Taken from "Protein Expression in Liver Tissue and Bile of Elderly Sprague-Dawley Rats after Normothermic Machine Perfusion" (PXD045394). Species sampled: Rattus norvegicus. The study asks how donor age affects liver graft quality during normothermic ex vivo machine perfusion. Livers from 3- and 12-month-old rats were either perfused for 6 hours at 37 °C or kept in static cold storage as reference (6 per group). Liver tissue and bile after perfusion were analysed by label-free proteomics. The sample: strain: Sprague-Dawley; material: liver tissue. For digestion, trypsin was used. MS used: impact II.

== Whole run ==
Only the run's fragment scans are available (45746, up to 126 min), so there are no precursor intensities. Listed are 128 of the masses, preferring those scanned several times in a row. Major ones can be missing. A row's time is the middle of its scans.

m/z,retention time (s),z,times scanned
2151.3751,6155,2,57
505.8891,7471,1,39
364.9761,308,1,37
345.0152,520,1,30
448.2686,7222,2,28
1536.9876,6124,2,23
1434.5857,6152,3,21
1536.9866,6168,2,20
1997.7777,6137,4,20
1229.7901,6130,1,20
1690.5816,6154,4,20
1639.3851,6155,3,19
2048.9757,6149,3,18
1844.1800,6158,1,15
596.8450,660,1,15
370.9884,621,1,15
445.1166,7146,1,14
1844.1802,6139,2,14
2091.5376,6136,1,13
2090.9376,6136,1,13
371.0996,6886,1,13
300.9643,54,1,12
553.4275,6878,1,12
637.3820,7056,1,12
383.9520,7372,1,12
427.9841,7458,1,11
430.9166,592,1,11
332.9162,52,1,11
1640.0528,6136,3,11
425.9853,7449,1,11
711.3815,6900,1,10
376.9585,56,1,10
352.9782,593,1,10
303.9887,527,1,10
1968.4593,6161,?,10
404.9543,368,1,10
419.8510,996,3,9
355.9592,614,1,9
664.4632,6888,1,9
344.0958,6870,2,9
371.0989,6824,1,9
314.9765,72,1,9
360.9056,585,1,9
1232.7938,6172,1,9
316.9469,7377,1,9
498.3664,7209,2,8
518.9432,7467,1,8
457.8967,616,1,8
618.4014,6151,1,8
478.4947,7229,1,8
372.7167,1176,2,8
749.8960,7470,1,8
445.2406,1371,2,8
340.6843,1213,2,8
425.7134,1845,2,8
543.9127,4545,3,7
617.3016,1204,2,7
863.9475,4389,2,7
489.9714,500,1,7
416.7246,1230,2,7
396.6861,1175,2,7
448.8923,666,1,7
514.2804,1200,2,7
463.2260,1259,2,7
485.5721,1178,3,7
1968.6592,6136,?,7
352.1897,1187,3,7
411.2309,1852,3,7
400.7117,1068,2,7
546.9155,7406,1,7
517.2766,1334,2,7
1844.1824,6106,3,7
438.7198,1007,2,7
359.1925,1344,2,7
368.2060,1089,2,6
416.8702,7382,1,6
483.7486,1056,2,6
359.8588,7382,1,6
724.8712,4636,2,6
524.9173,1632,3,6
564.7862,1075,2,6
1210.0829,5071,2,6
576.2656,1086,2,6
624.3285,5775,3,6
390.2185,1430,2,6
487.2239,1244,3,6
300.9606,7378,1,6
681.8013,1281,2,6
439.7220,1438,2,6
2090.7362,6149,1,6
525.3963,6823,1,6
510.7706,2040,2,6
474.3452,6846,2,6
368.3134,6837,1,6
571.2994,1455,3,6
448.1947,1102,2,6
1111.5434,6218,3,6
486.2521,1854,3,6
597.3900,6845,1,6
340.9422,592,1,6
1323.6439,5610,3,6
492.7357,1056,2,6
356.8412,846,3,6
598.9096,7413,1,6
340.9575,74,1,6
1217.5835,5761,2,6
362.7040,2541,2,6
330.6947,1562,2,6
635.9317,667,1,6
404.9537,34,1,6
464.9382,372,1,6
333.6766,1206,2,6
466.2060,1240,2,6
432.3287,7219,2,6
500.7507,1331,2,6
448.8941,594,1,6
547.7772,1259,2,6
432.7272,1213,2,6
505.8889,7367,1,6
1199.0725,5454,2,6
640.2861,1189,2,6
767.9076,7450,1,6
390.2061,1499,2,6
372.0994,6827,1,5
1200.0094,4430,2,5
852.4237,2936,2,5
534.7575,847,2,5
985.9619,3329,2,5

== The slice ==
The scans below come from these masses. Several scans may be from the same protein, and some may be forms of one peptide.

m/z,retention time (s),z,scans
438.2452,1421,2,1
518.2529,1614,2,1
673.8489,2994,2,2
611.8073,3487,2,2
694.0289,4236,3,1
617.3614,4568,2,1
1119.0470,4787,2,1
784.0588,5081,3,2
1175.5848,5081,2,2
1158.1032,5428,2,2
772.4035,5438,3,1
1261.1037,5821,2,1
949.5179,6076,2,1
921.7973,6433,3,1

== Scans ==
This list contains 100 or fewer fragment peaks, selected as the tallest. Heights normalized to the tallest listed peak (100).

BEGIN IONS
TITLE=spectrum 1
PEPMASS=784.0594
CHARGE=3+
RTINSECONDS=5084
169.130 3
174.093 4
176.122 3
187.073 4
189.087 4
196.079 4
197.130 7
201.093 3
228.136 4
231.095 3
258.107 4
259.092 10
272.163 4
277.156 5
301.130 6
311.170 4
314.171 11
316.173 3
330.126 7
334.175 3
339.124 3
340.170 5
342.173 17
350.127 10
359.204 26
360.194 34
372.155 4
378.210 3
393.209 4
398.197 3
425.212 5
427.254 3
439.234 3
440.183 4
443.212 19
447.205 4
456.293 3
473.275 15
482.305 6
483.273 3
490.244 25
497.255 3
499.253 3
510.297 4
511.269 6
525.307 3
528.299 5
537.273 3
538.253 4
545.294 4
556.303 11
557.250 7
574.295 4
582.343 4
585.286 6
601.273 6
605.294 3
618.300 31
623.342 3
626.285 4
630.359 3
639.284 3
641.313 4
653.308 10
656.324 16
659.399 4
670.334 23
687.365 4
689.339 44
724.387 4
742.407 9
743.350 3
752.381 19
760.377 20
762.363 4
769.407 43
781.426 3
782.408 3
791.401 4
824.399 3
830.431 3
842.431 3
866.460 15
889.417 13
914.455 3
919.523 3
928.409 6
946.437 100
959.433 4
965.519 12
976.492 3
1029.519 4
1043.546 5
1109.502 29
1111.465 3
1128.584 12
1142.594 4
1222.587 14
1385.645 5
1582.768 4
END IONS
Possible peptides:
1) LAEELNVPVYLYGEAAQMPSR (0.99)
From: Formimidoyltransferase-cyclodeaminase (Ftcd, O88618)
Fragment annotation: 359.20 -> y3 +PSR, 490.24 -> y4 +M, 618.30 -> y5 +Q, 689.34 -> y6 +A, 760.38 -> y7 +A, 889.42 -> y8 +E, 946.44 -> y9 +G, 1109.50 -> y10 +Y, 1222.59 -> y11 +L, 1385.65 -> y12 +Y, 314.17 -> b3 +LAE, 443.21 -> b4 +E, 556.30 -> b5 +L, 670.33 -> b6 +N, 769.41 -> b7 +V, 866.46 -> b8 +P, 965.52 -> b9 +V, 1128.58 -> b10 +Y, 342.17 -> y3-NH3, 601.27 -> y5-NH3, 743.35 -> y7-NH3, 653.31 -> b6-NH3, 752.38 -> b7-NH3, 528.30 -> a5, 197.13 -> internal VP, 258.11 -> internal GEA, 259.09 -> internal EE, 277.16 -> internal YL, 311.17 -> internal NVP, 334.18 -> internal LYG, 473.28 -> internal PVYL

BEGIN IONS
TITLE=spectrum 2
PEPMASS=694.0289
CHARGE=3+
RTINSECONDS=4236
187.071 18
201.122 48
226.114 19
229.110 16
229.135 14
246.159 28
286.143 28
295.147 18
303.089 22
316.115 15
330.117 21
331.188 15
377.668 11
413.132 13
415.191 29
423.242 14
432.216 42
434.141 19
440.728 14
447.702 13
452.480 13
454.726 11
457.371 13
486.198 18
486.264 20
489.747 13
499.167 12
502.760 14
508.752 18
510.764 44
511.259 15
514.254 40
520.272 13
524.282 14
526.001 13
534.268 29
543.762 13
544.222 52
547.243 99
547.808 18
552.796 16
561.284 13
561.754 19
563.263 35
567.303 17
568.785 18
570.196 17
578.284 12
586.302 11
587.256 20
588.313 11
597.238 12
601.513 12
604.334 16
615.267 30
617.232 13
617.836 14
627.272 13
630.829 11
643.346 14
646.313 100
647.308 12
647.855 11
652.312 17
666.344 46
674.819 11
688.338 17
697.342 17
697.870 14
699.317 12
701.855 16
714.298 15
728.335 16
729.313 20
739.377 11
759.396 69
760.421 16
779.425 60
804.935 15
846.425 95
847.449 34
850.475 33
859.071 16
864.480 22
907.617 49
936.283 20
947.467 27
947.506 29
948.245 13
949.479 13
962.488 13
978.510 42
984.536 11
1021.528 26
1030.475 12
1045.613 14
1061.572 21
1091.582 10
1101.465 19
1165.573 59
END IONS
Possible peptides:
1) IPPFHAASAQLTSLVDADAR (0.90)
From: Formimidoyltransferase-cyclodeaminase (Ftcd, O88618)
Fragment annotation: 246.16 -> y2 +AR, 432.22 -> y4 +AD, 547.24 -> y5 +D, 646.31 -> y6 +V, 759.40 -> y7 +L, 846.43 -> y8 +S, 947.47 -> y9 +T, 510.76 -> b10++, 567.30 -> b11++ +L, 617.84 -> b12++ +T, 415.19 -> y4-NH3, 586.30 -> y11-NH3++

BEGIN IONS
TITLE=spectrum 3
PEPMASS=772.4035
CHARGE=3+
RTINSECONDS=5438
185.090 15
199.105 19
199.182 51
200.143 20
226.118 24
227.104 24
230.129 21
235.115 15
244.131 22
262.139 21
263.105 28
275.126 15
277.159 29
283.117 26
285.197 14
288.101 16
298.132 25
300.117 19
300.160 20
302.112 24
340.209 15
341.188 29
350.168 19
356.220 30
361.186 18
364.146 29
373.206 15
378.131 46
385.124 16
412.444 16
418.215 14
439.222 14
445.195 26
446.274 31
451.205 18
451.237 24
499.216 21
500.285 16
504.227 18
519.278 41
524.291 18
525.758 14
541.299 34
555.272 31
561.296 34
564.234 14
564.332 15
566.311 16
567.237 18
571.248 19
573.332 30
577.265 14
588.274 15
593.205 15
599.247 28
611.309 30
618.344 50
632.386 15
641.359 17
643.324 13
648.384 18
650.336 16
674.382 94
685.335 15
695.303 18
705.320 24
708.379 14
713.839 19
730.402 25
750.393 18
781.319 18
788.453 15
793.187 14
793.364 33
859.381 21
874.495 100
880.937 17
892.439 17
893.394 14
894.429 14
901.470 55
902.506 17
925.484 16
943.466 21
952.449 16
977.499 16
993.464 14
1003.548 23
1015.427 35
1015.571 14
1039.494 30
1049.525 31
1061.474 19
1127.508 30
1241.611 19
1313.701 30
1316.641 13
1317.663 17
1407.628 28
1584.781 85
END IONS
Possible peptides:
1) IIEYLVPDSGPEQSLLDASLR (0.90)
From: Formimidoyltransferase-cyclodeaminase (Ftcd, O88618)
Fragment annotation: 446.27 -> y4, 561.30 -> y5 +D, 674.38 -> y6 +L, 874.50 -> y8 +SL, 566.31 -> y10++ +EQ, 1584.78 -> y15, 356.22 -> b3 +IIE, 519.28 -> b4 +Y, 199.18 -> a2, 300.12 -> internal PDS, 555.27 -> internal PEQSL

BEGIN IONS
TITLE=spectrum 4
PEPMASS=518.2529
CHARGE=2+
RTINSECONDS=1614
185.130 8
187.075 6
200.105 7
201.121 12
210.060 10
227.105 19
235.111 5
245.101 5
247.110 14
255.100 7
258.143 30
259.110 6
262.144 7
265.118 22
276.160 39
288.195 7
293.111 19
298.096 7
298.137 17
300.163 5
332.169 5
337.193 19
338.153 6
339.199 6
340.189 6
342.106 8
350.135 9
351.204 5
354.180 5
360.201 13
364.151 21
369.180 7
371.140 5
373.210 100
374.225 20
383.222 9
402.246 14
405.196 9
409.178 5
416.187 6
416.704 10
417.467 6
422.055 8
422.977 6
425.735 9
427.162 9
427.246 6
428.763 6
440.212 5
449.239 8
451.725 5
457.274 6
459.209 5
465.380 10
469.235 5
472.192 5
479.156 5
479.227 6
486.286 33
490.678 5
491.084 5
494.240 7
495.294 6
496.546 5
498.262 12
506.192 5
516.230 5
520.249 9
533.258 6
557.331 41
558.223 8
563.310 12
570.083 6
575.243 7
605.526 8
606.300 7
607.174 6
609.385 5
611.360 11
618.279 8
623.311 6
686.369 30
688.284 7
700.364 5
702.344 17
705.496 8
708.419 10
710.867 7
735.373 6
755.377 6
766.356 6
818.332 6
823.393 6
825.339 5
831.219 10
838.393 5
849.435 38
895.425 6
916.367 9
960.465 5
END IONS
Possible peptides:
1) GEYEALPEK (0.99)
From: Formimidoyltransferase-cyclodeaminase (Ftcd, O88618)
Fragment annotation: 276.16 -> y2 +EK, 373.21 -> y3 +P, 486.29 -> y4 +L, 557.33 -> y5 +A, 686.37 -> y6 +E, 849.44 -> y7 +Y, 187.08 -> b2 +GE, 350.14 -> b3 +Y, 258.14 -> y2-H2O, 416.70 -> y7-NH3++, 960.47 -> y8-H2O, 340.19 -> internal LPE, 364.15 -> internal YEA

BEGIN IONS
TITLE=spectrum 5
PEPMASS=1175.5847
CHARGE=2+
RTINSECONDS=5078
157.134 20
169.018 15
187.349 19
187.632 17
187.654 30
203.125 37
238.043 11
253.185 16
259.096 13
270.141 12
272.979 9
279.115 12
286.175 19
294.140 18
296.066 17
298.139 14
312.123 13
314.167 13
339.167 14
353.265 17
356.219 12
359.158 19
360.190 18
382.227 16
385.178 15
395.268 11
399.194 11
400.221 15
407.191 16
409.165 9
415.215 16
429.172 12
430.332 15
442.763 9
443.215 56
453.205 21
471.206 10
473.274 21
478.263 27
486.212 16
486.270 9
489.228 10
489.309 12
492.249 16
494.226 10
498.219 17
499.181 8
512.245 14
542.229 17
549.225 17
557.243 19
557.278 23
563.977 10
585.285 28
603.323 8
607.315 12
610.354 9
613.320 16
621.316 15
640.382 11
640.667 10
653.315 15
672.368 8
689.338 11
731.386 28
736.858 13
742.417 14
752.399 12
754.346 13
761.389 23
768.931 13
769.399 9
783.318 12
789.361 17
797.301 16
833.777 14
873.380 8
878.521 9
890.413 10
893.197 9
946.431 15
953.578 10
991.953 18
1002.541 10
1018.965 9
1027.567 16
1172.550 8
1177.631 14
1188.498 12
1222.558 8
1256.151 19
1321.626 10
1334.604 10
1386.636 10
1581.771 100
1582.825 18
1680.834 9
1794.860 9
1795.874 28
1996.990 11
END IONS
Same neutral mass as scan 1, at another charge and at about the same time. Recurring here: that scan's b3, b4, b7, y6 and y9.
Possible peptides:
1) LAEELNVPVYLYGEAAQMPSR (0.90)
From: Formimidoyltransferase-cyclodeaminase (Ftcd, O88618)
Fragment annotation: 689.34 -> y6, 946.43 -> y9 +GEA, 1222.56 -> y11 +LY, 1581.77 -> y14 +PVY, 1680.83 -> y15 +V, 1794.86 -> y16 +N, 314.17 -> b3 +LAE, 443.22 -> b4 +E, 769.40 -> b7 +LNV, 653.32 -> b6-NH3, 157.13 -> a2, 286.18 -> a3, 415.22 -> a4

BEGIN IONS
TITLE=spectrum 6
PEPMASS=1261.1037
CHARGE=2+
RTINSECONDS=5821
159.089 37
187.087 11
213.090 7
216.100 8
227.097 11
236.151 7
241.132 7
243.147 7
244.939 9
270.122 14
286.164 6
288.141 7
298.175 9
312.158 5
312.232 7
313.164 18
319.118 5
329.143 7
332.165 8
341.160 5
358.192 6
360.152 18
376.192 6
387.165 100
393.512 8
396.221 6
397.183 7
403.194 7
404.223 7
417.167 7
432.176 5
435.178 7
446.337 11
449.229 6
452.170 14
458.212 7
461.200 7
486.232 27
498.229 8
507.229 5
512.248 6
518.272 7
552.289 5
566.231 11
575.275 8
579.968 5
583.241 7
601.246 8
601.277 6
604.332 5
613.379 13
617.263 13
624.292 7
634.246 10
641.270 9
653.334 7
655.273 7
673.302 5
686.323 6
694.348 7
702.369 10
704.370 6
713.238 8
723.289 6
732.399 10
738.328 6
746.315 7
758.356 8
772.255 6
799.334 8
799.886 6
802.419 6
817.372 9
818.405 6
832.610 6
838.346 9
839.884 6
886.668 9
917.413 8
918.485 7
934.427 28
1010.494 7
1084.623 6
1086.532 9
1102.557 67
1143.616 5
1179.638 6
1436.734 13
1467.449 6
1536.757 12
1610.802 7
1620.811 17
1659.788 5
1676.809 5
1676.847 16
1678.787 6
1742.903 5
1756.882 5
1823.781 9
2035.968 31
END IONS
Possible peptides:
1) AEWVPDFGPSSFVPSWGATVTGAR (0.90)
From: Formimidoyltransferase-cyclodeaminase (Ftcd, O88618)
Fragment annotation: 404.22 -> y4, 604.33 -> y6 +TV, 732.40 -> y8 +GA, 918.49 -> y9 +W, 1102.56 -> y11 +PS, 1676.85 -> y17, 2035.97 -> y20 +PDF, 387.17 -> b3 +AEW, 486.23 -> b4 +V, 1659.79 -> y17-NH3, 329.14 -> internal GPSS, 360.15 -> internal PDF, 498.23 -> internal WVPD, 512.25 -> internal EWVP, 159.09 -> Imm-W

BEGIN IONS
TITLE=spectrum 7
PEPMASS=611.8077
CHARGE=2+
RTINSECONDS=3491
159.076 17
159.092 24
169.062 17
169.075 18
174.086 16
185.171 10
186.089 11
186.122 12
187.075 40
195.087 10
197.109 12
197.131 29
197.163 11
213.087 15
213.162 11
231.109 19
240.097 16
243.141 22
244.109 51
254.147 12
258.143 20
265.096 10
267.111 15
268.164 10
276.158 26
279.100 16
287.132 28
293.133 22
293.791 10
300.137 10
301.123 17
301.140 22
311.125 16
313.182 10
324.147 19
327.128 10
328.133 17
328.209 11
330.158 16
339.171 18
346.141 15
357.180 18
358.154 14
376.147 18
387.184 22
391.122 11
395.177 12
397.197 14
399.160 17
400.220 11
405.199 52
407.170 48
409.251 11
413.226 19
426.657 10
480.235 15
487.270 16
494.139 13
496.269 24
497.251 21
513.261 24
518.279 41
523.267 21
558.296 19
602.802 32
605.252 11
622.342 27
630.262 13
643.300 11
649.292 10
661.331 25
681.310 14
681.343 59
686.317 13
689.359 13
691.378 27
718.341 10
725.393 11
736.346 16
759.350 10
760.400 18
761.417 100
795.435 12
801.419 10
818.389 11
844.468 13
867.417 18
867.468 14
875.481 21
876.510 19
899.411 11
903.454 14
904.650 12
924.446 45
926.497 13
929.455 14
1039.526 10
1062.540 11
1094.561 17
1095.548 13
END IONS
Possible peptides:
1) QGIGWYLEEK (0.99)
From: Formimidoyltransferase-cyclodeaminase (Ftcd, O88618)
Fragment annotation: 276.16 -> y2 +EK, 405.20 -> y3 +E, 518.28 -> y4 +L, 681.34 -> y5 +Y, 867.42 -> y6 +W, 924.45 -> y7 +G, 1094.56 -> y9 +GI, 186.09 -> b2 +QG, 258.14 -> y2-H2O, 387.18 -> y3-H2O, 169.06 -> b2-NH3, 339.17 -> b4-NH3, 929.46 -> b8-H2O, 602.80 -> prec-H2O++, 407.17 -> internal GWY, 159.09 -> Imm-W

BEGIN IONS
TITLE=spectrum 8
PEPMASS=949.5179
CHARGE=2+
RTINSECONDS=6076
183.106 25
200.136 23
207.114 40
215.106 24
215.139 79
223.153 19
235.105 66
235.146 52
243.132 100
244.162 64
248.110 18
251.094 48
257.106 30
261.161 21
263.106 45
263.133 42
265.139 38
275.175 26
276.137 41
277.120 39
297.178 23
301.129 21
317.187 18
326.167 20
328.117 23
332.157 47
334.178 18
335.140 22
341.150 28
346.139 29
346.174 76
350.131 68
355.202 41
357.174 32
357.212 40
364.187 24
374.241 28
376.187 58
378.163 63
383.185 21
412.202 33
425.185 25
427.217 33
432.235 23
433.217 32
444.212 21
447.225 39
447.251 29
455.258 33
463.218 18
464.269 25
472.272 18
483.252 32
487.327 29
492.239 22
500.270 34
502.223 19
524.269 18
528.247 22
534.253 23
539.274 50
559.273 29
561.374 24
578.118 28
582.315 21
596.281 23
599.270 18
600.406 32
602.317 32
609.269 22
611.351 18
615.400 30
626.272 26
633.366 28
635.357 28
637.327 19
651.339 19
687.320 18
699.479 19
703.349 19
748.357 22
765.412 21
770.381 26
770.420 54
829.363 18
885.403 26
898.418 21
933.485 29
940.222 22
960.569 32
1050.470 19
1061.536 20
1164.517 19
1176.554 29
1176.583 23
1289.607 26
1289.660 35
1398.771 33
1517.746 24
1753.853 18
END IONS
Possible peptides:
1) LETGVFGAYFNVLINLK (0.85)
From: Formimidoyltransferase-cyclodeaminase (Ftcd, O88618)
Fragment annotation: 374.24 -> y3 +NLK, 487.33 -> y4 +I, 600.41 -> y5 +L, 699.48 -> y6 +V, 960.57 -> y8 +FN, 1398.77 -> y12, 243.13 -> b2 +LE, 500.27 -> b5 +TGV, 357.21 -> y3-NH3, 326.17 -> b3-H2O, 383.19 -> b4-H2O, 215.14 -> a2, 472.27 -> a5

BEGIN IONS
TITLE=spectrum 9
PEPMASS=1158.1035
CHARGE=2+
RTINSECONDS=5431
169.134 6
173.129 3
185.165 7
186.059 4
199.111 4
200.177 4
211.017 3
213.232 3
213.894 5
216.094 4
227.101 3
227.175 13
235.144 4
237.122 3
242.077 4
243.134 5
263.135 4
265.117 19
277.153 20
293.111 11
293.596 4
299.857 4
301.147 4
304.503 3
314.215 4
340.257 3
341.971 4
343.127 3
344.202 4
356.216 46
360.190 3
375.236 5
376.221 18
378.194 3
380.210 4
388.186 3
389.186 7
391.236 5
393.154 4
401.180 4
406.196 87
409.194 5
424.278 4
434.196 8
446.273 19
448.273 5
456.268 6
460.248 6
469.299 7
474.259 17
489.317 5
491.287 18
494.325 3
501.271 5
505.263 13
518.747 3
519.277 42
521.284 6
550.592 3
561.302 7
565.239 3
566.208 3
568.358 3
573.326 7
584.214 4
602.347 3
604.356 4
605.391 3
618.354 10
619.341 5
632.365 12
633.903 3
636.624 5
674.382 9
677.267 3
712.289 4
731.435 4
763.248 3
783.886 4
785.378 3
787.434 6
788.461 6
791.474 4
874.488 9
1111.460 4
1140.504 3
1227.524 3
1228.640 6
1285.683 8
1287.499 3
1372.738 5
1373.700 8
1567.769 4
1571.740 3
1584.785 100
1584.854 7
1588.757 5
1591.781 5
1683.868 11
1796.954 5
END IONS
Same neutral mass as scan 3, in a different charge state and at about the same time. Shared peaks include scan 3's b3, b4, y4, y5, y6, y8 and y15.
Possible peptides:
1) IIEYLVPDSGPEQSLLDASLR (0.99)
From: Formimidoyltransferase-cyclodeaminase (Ftcd, O88618)
Fragment annotation: 375.24 -> y3 +SLR, 446.27 -> y4 +A, 561.30 -> y5 +D, 674.38 -> y6 +L, 874.49 -> y8 +SL, 1228.64 -> y11 +PEQ, 1285.68 -> y12 +G, 1584.79 -> y15 +PDS, 1683.87 -> y16 +V, 1796.95 -> y17 +L, 227.18 -> b2 +II, 356.22 -> b3 +E, 519.28 -> b4 +Y, 632.37 -> b5 +L, 731.44 -> b6 +V, 1567.77 -> y15-NH3, 783.89 -> y15-H2O++, 501.27 -> b4-H2O, 491.29 -> a4, 376.22 -> internal YLV, 388.19 -> internal IEY-H2O, 406.20 -> internal IEY, 505.26 -> internal EYLV

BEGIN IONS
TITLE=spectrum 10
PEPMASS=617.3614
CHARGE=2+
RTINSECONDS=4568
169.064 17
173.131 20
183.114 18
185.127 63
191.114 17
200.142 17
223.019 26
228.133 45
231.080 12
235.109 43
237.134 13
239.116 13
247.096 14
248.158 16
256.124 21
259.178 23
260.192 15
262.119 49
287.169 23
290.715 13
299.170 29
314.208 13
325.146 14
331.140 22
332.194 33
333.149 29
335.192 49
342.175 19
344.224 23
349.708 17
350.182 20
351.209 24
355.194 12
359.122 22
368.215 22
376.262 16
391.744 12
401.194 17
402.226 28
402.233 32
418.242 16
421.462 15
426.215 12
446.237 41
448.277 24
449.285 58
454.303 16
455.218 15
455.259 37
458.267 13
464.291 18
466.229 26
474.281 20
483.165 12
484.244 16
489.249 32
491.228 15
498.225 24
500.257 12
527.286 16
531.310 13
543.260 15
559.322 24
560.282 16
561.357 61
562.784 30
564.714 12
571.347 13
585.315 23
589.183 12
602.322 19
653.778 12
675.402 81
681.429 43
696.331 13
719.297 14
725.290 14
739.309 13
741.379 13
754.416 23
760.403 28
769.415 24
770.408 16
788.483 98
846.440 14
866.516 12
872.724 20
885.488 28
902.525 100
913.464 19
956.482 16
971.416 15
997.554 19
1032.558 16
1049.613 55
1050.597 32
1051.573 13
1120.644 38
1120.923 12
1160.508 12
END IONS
Possible peptides:
1) IAFNINLLSTK (0.99)
From: Formimidoyltransferase-cyclodeaminase (Ftcd, O88618)
Fragment annotation: 248.16 -> y2 +TK, 335.19 -> y3 +S, 448.28 -> y4 +L, 561.36 -> y5 +L, 675.40 -> y6 +N, 788.48 -> y7 +I, 902.53 -> y8 +N, 1120.64 -> y10 +AF, 185.13 -> b2 +IA, 332.19 -> b3 +F, 446.24 -> b4 +N, 559.32 -> b5 +I, 885.49 -> y8-NH3, 1032.56 -> y9-NH3, 769.42 -> b7-NH3, 418.24 -> a4, 314.21 -> internal LLS, 342.18 -> internal NIN, 454.30 -> internal INLL, 455.26 -> internal NINL

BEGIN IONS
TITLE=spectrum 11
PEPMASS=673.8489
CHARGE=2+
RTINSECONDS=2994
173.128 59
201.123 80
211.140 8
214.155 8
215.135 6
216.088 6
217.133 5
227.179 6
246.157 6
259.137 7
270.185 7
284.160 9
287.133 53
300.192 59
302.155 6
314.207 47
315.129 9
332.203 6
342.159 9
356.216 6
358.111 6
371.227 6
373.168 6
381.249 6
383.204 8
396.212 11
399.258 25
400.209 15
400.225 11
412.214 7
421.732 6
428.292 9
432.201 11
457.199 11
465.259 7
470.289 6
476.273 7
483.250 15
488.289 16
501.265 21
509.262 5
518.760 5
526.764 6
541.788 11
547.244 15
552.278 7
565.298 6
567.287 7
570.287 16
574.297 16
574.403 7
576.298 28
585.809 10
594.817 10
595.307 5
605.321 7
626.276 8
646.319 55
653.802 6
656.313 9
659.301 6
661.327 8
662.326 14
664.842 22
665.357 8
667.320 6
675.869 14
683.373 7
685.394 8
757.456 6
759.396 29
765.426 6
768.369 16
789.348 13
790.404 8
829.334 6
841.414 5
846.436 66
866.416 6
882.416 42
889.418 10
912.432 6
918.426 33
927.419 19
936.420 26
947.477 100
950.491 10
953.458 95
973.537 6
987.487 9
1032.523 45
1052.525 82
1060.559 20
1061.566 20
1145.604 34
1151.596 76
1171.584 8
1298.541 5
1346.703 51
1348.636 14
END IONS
Relative to scan 2, this peptide measures about 733.38 Da lighter. Shared peaks include that scan's y2, y5, y6, y7, y8 and y9.
Possible peptides:
1) SAQLTSLVDADAR (0.99)
From: Formimidoyltransferase-cyclodeaminase (Ftcd, O88618)
Fragment annotation: 246.16 -> y2 +AR, 547.24 -> y5 +DAD, 646.32 -> y6 +V, 759.40 -> y7 +L, 846.44 -> y8 +S, 947.48 -> y9 +T, 1060.56 -> y10 +L, 594.82 -> y11++ +Q, 287.13 -> b3 +SAQ, 400.23 -> b4 +L, 501.27 -> b5 +T, 1171.58 -> y11-NH3, 585.81 -> y11-H2O++, 483.25 -> b5-H2O, 570.29 -> b6-H2O, 683.37 -> b7-H2O, 259.14 -> a3, 664.84 -> prec-H2O++, 300.19 -> internal SLV, 1061.57 -> y10 isotope

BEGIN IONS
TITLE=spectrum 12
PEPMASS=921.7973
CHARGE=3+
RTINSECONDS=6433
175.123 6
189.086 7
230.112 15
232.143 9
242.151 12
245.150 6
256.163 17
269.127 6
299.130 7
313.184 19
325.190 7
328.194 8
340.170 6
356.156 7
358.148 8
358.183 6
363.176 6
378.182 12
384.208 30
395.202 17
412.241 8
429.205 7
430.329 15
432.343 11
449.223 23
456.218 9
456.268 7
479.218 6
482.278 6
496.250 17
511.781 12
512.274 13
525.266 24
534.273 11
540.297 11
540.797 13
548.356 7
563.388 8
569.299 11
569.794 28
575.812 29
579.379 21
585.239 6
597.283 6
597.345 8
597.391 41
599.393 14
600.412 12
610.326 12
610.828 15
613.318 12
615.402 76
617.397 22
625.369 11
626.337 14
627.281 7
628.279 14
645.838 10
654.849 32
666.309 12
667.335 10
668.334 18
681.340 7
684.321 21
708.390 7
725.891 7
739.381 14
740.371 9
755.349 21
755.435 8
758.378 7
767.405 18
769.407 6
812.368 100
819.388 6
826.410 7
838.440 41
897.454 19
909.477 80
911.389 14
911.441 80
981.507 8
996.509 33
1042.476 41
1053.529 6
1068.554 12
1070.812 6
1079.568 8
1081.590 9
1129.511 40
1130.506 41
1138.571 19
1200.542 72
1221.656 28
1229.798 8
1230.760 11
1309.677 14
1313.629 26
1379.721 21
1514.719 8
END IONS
Possible peptides:
1) SAAPGGGSVAAAVAALGAALASMVGQMTYGR (0.99)
From: Formimidoyltransferase-cyclodeaminase (Ftcd, O88618)
Fragment annotation: 232.14 -> y2 +GR, 395.20 -> y3 +Y, 496.25 -> y4 +T, 627.28 -> y5 +M, 755.35 -> y6 +Q, 378.18 -> y6++, 812.37 -> y7 +G, 911.44 -> y8 +V, 456.22 -> y8++, 1042.48 -> y9 +M, 1129.51 -> y10 +S, 1200.54 -> y11 +A, 1313.63 -> y12 +L, 230.11 -> b3 +SAA, 684.32 -> b9, 826.41 -> b11 +AA, 897.45 -> b12 +A, 996.51 -> b13 +V, 1138.57 -> b15 +AA, 1379.72 -> b18 +LGA, 479.22 -> y4-NH3, 666.31 -> b9-H2O, 242.15 -> internal VAA, 256.16 -> internal AAL, 313.18 -> internal VAAA, 356.16 -> internal PGGGS, 1130.51 -> y10 isotope

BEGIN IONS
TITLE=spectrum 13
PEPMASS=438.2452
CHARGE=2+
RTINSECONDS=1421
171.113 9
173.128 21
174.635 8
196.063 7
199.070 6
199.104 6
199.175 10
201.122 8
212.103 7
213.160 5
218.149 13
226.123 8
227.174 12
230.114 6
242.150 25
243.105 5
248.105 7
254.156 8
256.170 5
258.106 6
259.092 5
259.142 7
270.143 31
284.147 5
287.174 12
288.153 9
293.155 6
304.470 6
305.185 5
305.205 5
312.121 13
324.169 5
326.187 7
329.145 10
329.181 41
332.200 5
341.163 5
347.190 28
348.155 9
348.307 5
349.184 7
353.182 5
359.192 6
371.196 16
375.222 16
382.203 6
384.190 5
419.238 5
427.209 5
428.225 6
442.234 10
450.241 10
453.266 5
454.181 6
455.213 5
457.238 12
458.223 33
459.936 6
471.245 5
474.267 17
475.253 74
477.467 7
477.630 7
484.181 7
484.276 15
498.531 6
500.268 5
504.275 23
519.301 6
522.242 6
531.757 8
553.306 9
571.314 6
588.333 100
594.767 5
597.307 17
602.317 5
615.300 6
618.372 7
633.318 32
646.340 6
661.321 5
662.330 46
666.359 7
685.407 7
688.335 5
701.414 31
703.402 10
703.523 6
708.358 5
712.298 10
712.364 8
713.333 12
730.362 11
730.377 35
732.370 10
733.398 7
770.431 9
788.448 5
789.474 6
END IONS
Possible peptides:
1) SSLLQEAK (0.99)
From: Formimidoyltransferase-cyclodeaminase (Ftcd, O88618)
Fragment annotation: 218.15 -> y2 +AK, 347.19 -> y3 +E, 475.25 -> y4 +Q, 588.33 -> y5 +L, 701.41 -> y6 +L, 788.45 -> y7 +S, 288.15 -> b3 +SSL, 201.12 -> y2-NH3, 329.18 -> y3-H2O, 457.24 -> y4-H2O, 458.22 -> y4-NH3, 571.31 -> y5-NH3, 770.43 -> y7-H2O, 270.14 -> b3-H2O, 329.15 -> internal QEA, 484.28 -> internal LLQE

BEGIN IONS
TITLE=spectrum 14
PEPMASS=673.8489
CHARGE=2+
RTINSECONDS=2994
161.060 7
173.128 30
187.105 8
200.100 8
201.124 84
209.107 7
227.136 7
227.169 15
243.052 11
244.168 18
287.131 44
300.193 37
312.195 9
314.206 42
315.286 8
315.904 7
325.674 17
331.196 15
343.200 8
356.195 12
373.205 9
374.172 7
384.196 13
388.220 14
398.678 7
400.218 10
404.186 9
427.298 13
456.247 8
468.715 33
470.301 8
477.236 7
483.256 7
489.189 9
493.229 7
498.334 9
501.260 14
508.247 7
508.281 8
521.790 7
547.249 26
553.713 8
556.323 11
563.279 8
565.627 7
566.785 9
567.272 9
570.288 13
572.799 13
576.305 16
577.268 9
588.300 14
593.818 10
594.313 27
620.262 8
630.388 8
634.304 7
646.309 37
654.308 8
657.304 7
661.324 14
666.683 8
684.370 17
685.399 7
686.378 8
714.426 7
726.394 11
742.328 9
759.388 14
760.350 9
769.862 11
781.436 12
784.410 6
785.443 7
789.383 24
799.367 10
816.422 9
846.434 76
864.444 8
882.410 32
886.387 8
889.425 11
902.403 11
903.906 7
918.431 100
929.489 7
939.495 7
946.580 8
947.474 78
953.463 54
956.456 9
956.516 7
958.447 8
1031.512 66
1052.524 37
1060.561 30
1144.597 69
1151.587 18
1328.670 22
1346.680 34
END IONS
The same precursor as scan 11 and at about the same time. Shared peaks include that scan's b4, b5, y5, y6, y7, y8, y9 and y10.
Possible peptides:
1) SAQLTSLVDADAR (0.99)
From: Formimidoyltransferase-cyclodeaminase (Ftcd, O88618)
Fragment annotation: 547.25 -> y5, 646.31 -> y6 +V, 759.39 -> y7 +L, 846.43 -> y8 +S, 947.47 -> y9 +T, 1060.56 -> y10 +L, 287.13 -> b3 +SAQ, 400.22 -> b4 +L, 501.26 -> b5 +T, 588.30 -> b6 +S, 521.79 -> y10-H2O++, 483.26 -> b5-H2O, 570.29 -> b6-H2O, 684.37 -> b7-NH3, 1346.68 -> prec

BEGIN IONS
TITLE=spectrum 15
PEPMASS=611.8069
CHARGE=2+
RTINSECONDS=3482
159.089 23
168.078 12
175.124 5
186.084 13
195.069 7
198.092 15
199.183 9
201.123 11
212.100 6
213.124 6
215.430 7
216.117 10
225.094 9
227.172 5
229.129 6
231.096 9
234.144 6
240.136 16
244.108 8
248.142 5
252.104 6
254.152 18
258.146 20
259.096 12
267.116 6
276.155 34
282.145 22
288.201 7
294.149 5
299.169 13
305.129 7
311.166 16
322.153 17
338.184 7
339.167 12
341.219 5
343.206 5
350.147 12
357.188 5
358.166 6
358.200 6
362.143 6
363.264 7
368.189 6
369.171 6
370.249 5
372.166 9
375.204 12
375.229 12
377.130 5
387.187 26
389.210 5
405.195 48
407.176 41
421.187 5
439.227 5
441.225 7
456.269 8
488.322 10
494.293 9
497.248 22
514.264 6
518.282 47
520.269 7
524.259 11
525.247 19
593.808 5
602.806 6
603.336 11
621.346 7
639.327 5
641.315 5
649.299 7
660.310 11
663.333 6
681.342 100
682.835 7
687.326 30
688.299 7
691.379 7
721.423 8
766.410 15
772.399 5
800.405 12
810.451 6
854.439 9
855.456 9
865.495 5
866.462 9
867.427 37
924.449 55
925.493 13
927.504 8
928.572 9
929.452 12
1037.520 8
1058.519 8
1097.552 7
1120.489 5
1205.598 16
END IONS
Same precursor as scan 7 and at about the same time. Recurring here: that scan's y2, y3, y4, y5, y6 and y7.
Possible peptides:
1) QGIGWYLEEK (0.99)
From: Formimidoyltransferase-cyclodeaminase (Ftcd, O88618)
Fragment annotation: 276.16 -> y2 +EK, 405.20 -> y3 +E, 518.28 -> y4 +L, 681.34 -> y5 +Y, 867.43 -> y6 +W, 924.45 -> y7 +G, 1037.52 -> y8 +I, 299.17 -> b3 +QGI, 258.15 -> y2-H2O, 387.19 -> y3-H2O, 663.33 -> y5-H2O, 168.08 -> b2-H2O, 282.15 -> b3-NH3, 338.18 -> b4-H2O, 339.17 -> b4-NH3, 524.26 -> b5-H2O, 525.25 -> b5-NH3, 687.33 -> b6-H2O, 688.30 -> b6-NH3, 800.41 -> b7-H2O, 929.45 -> b8-H2O, 602.81 -> prec-H2O++, 244.11 -> internal GW, 322.15 -> internal WY-CO, 350.15 -> internal WY, 357.19 -> internal IGW, 159.09 -> Imm-W

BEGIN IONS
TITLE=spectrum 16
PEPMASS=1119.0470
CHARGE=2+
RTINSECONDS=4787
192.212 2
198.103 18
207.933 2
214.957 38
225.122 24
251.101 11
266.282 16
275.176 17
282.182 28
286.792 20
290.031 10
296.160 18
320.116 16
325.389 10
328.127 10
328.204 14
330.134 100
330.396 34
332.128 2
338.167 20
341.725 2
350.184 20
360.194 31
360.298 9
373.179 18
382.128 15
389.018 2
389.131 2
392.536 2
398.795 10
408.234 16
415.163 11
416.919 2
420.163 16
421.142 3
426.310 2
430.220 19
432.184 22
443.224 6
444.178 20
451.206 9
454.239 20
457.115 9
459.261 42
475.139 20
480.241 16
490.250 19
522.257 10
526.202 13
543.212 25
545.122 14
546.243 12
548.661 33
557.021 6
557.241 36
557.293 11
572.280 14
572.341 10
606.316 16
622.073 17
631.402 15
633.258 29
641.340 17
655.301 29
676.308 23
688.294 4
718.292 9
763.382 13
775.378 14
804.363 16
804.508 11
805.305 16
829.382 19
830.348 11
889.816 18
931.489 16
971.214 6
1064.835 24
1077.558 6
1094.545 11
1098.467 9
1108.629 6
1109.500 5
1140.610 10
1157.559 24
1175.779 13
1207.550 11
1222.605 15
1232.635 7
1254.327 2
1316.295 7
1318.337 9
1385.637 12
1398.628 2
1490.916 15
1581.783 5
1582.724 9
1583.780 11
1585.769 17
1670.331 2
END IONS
Possible peptides:
1) AEELNVPVYLYGEAAQMPSR (0.40)
From: Formimidoyltransferase-cyclodeaminase (Ftcd, O88618), if the peptide is right
Fragment annotation: 490.25 -> y4, 1109.50 -> y10, 1222.61 -> y11 +L, 1385.64 -> y12 +Y, 1581.78 -> y14 +PV, 330.13 -> b3 +AEE, 443.22 -> b4 +L, 546.24 -> y10-H2O++

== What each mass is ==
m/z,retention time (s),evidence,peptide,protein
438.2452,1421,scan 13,SSLLQEAK,Ftcd
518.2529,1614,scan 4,GEYEALPEK,Ftcd
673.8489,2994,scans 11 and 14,SAQLTSLVDADAR,Ftcd
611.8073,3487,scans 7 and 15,QGIGWYLEEK,Ftcd
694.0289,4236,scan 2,IPPFHAASAQLTSLVDADAR,Ftcd
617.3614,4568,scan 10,IAFNINLLSTK,Ftcd
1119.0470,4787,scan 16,AEELNVPVYLYGEAAQMPSR (only a guess),"Ftcd, if the peptide is right"
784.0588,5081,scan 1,LAEELNVPVYLYGEAAQMPSR,Ftcd
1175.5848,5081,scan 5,LAEELNVPVYLYGEAAQMPSR,Ftcd
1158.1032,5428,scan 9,IIEYLVPDSGPEQSLLDASLR,Ftcd
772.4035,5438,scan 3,IIEYLVPDSGPEQSLLDASLR,Ftcd
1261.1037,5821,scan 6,AEWVPDFGPSSFVPSWGATVTGAR,Ftcd
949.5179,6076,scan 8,LETGVFGAYFNVLINLK,Ftcd
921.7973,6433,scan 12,SAAPGGGSVAAAVAALGAALASMVGQMTYGR,Ftcd

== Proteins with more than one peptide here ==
- Scans 1, 2, 3, 4, 5, 6, 7, 8, 9, 10, 11, 12, 13, 14 and 15: 11 peptides of Formimidoyltransferase-cyclodeaminase (Ftcd, O88618). These scans cover residues 115-135, 144-152, 156-179, 183-193, 220-229, 321-341, 351-381, 395-414, 487-503 and 519-526 of its 541 residues. Scan 16 may belong here too.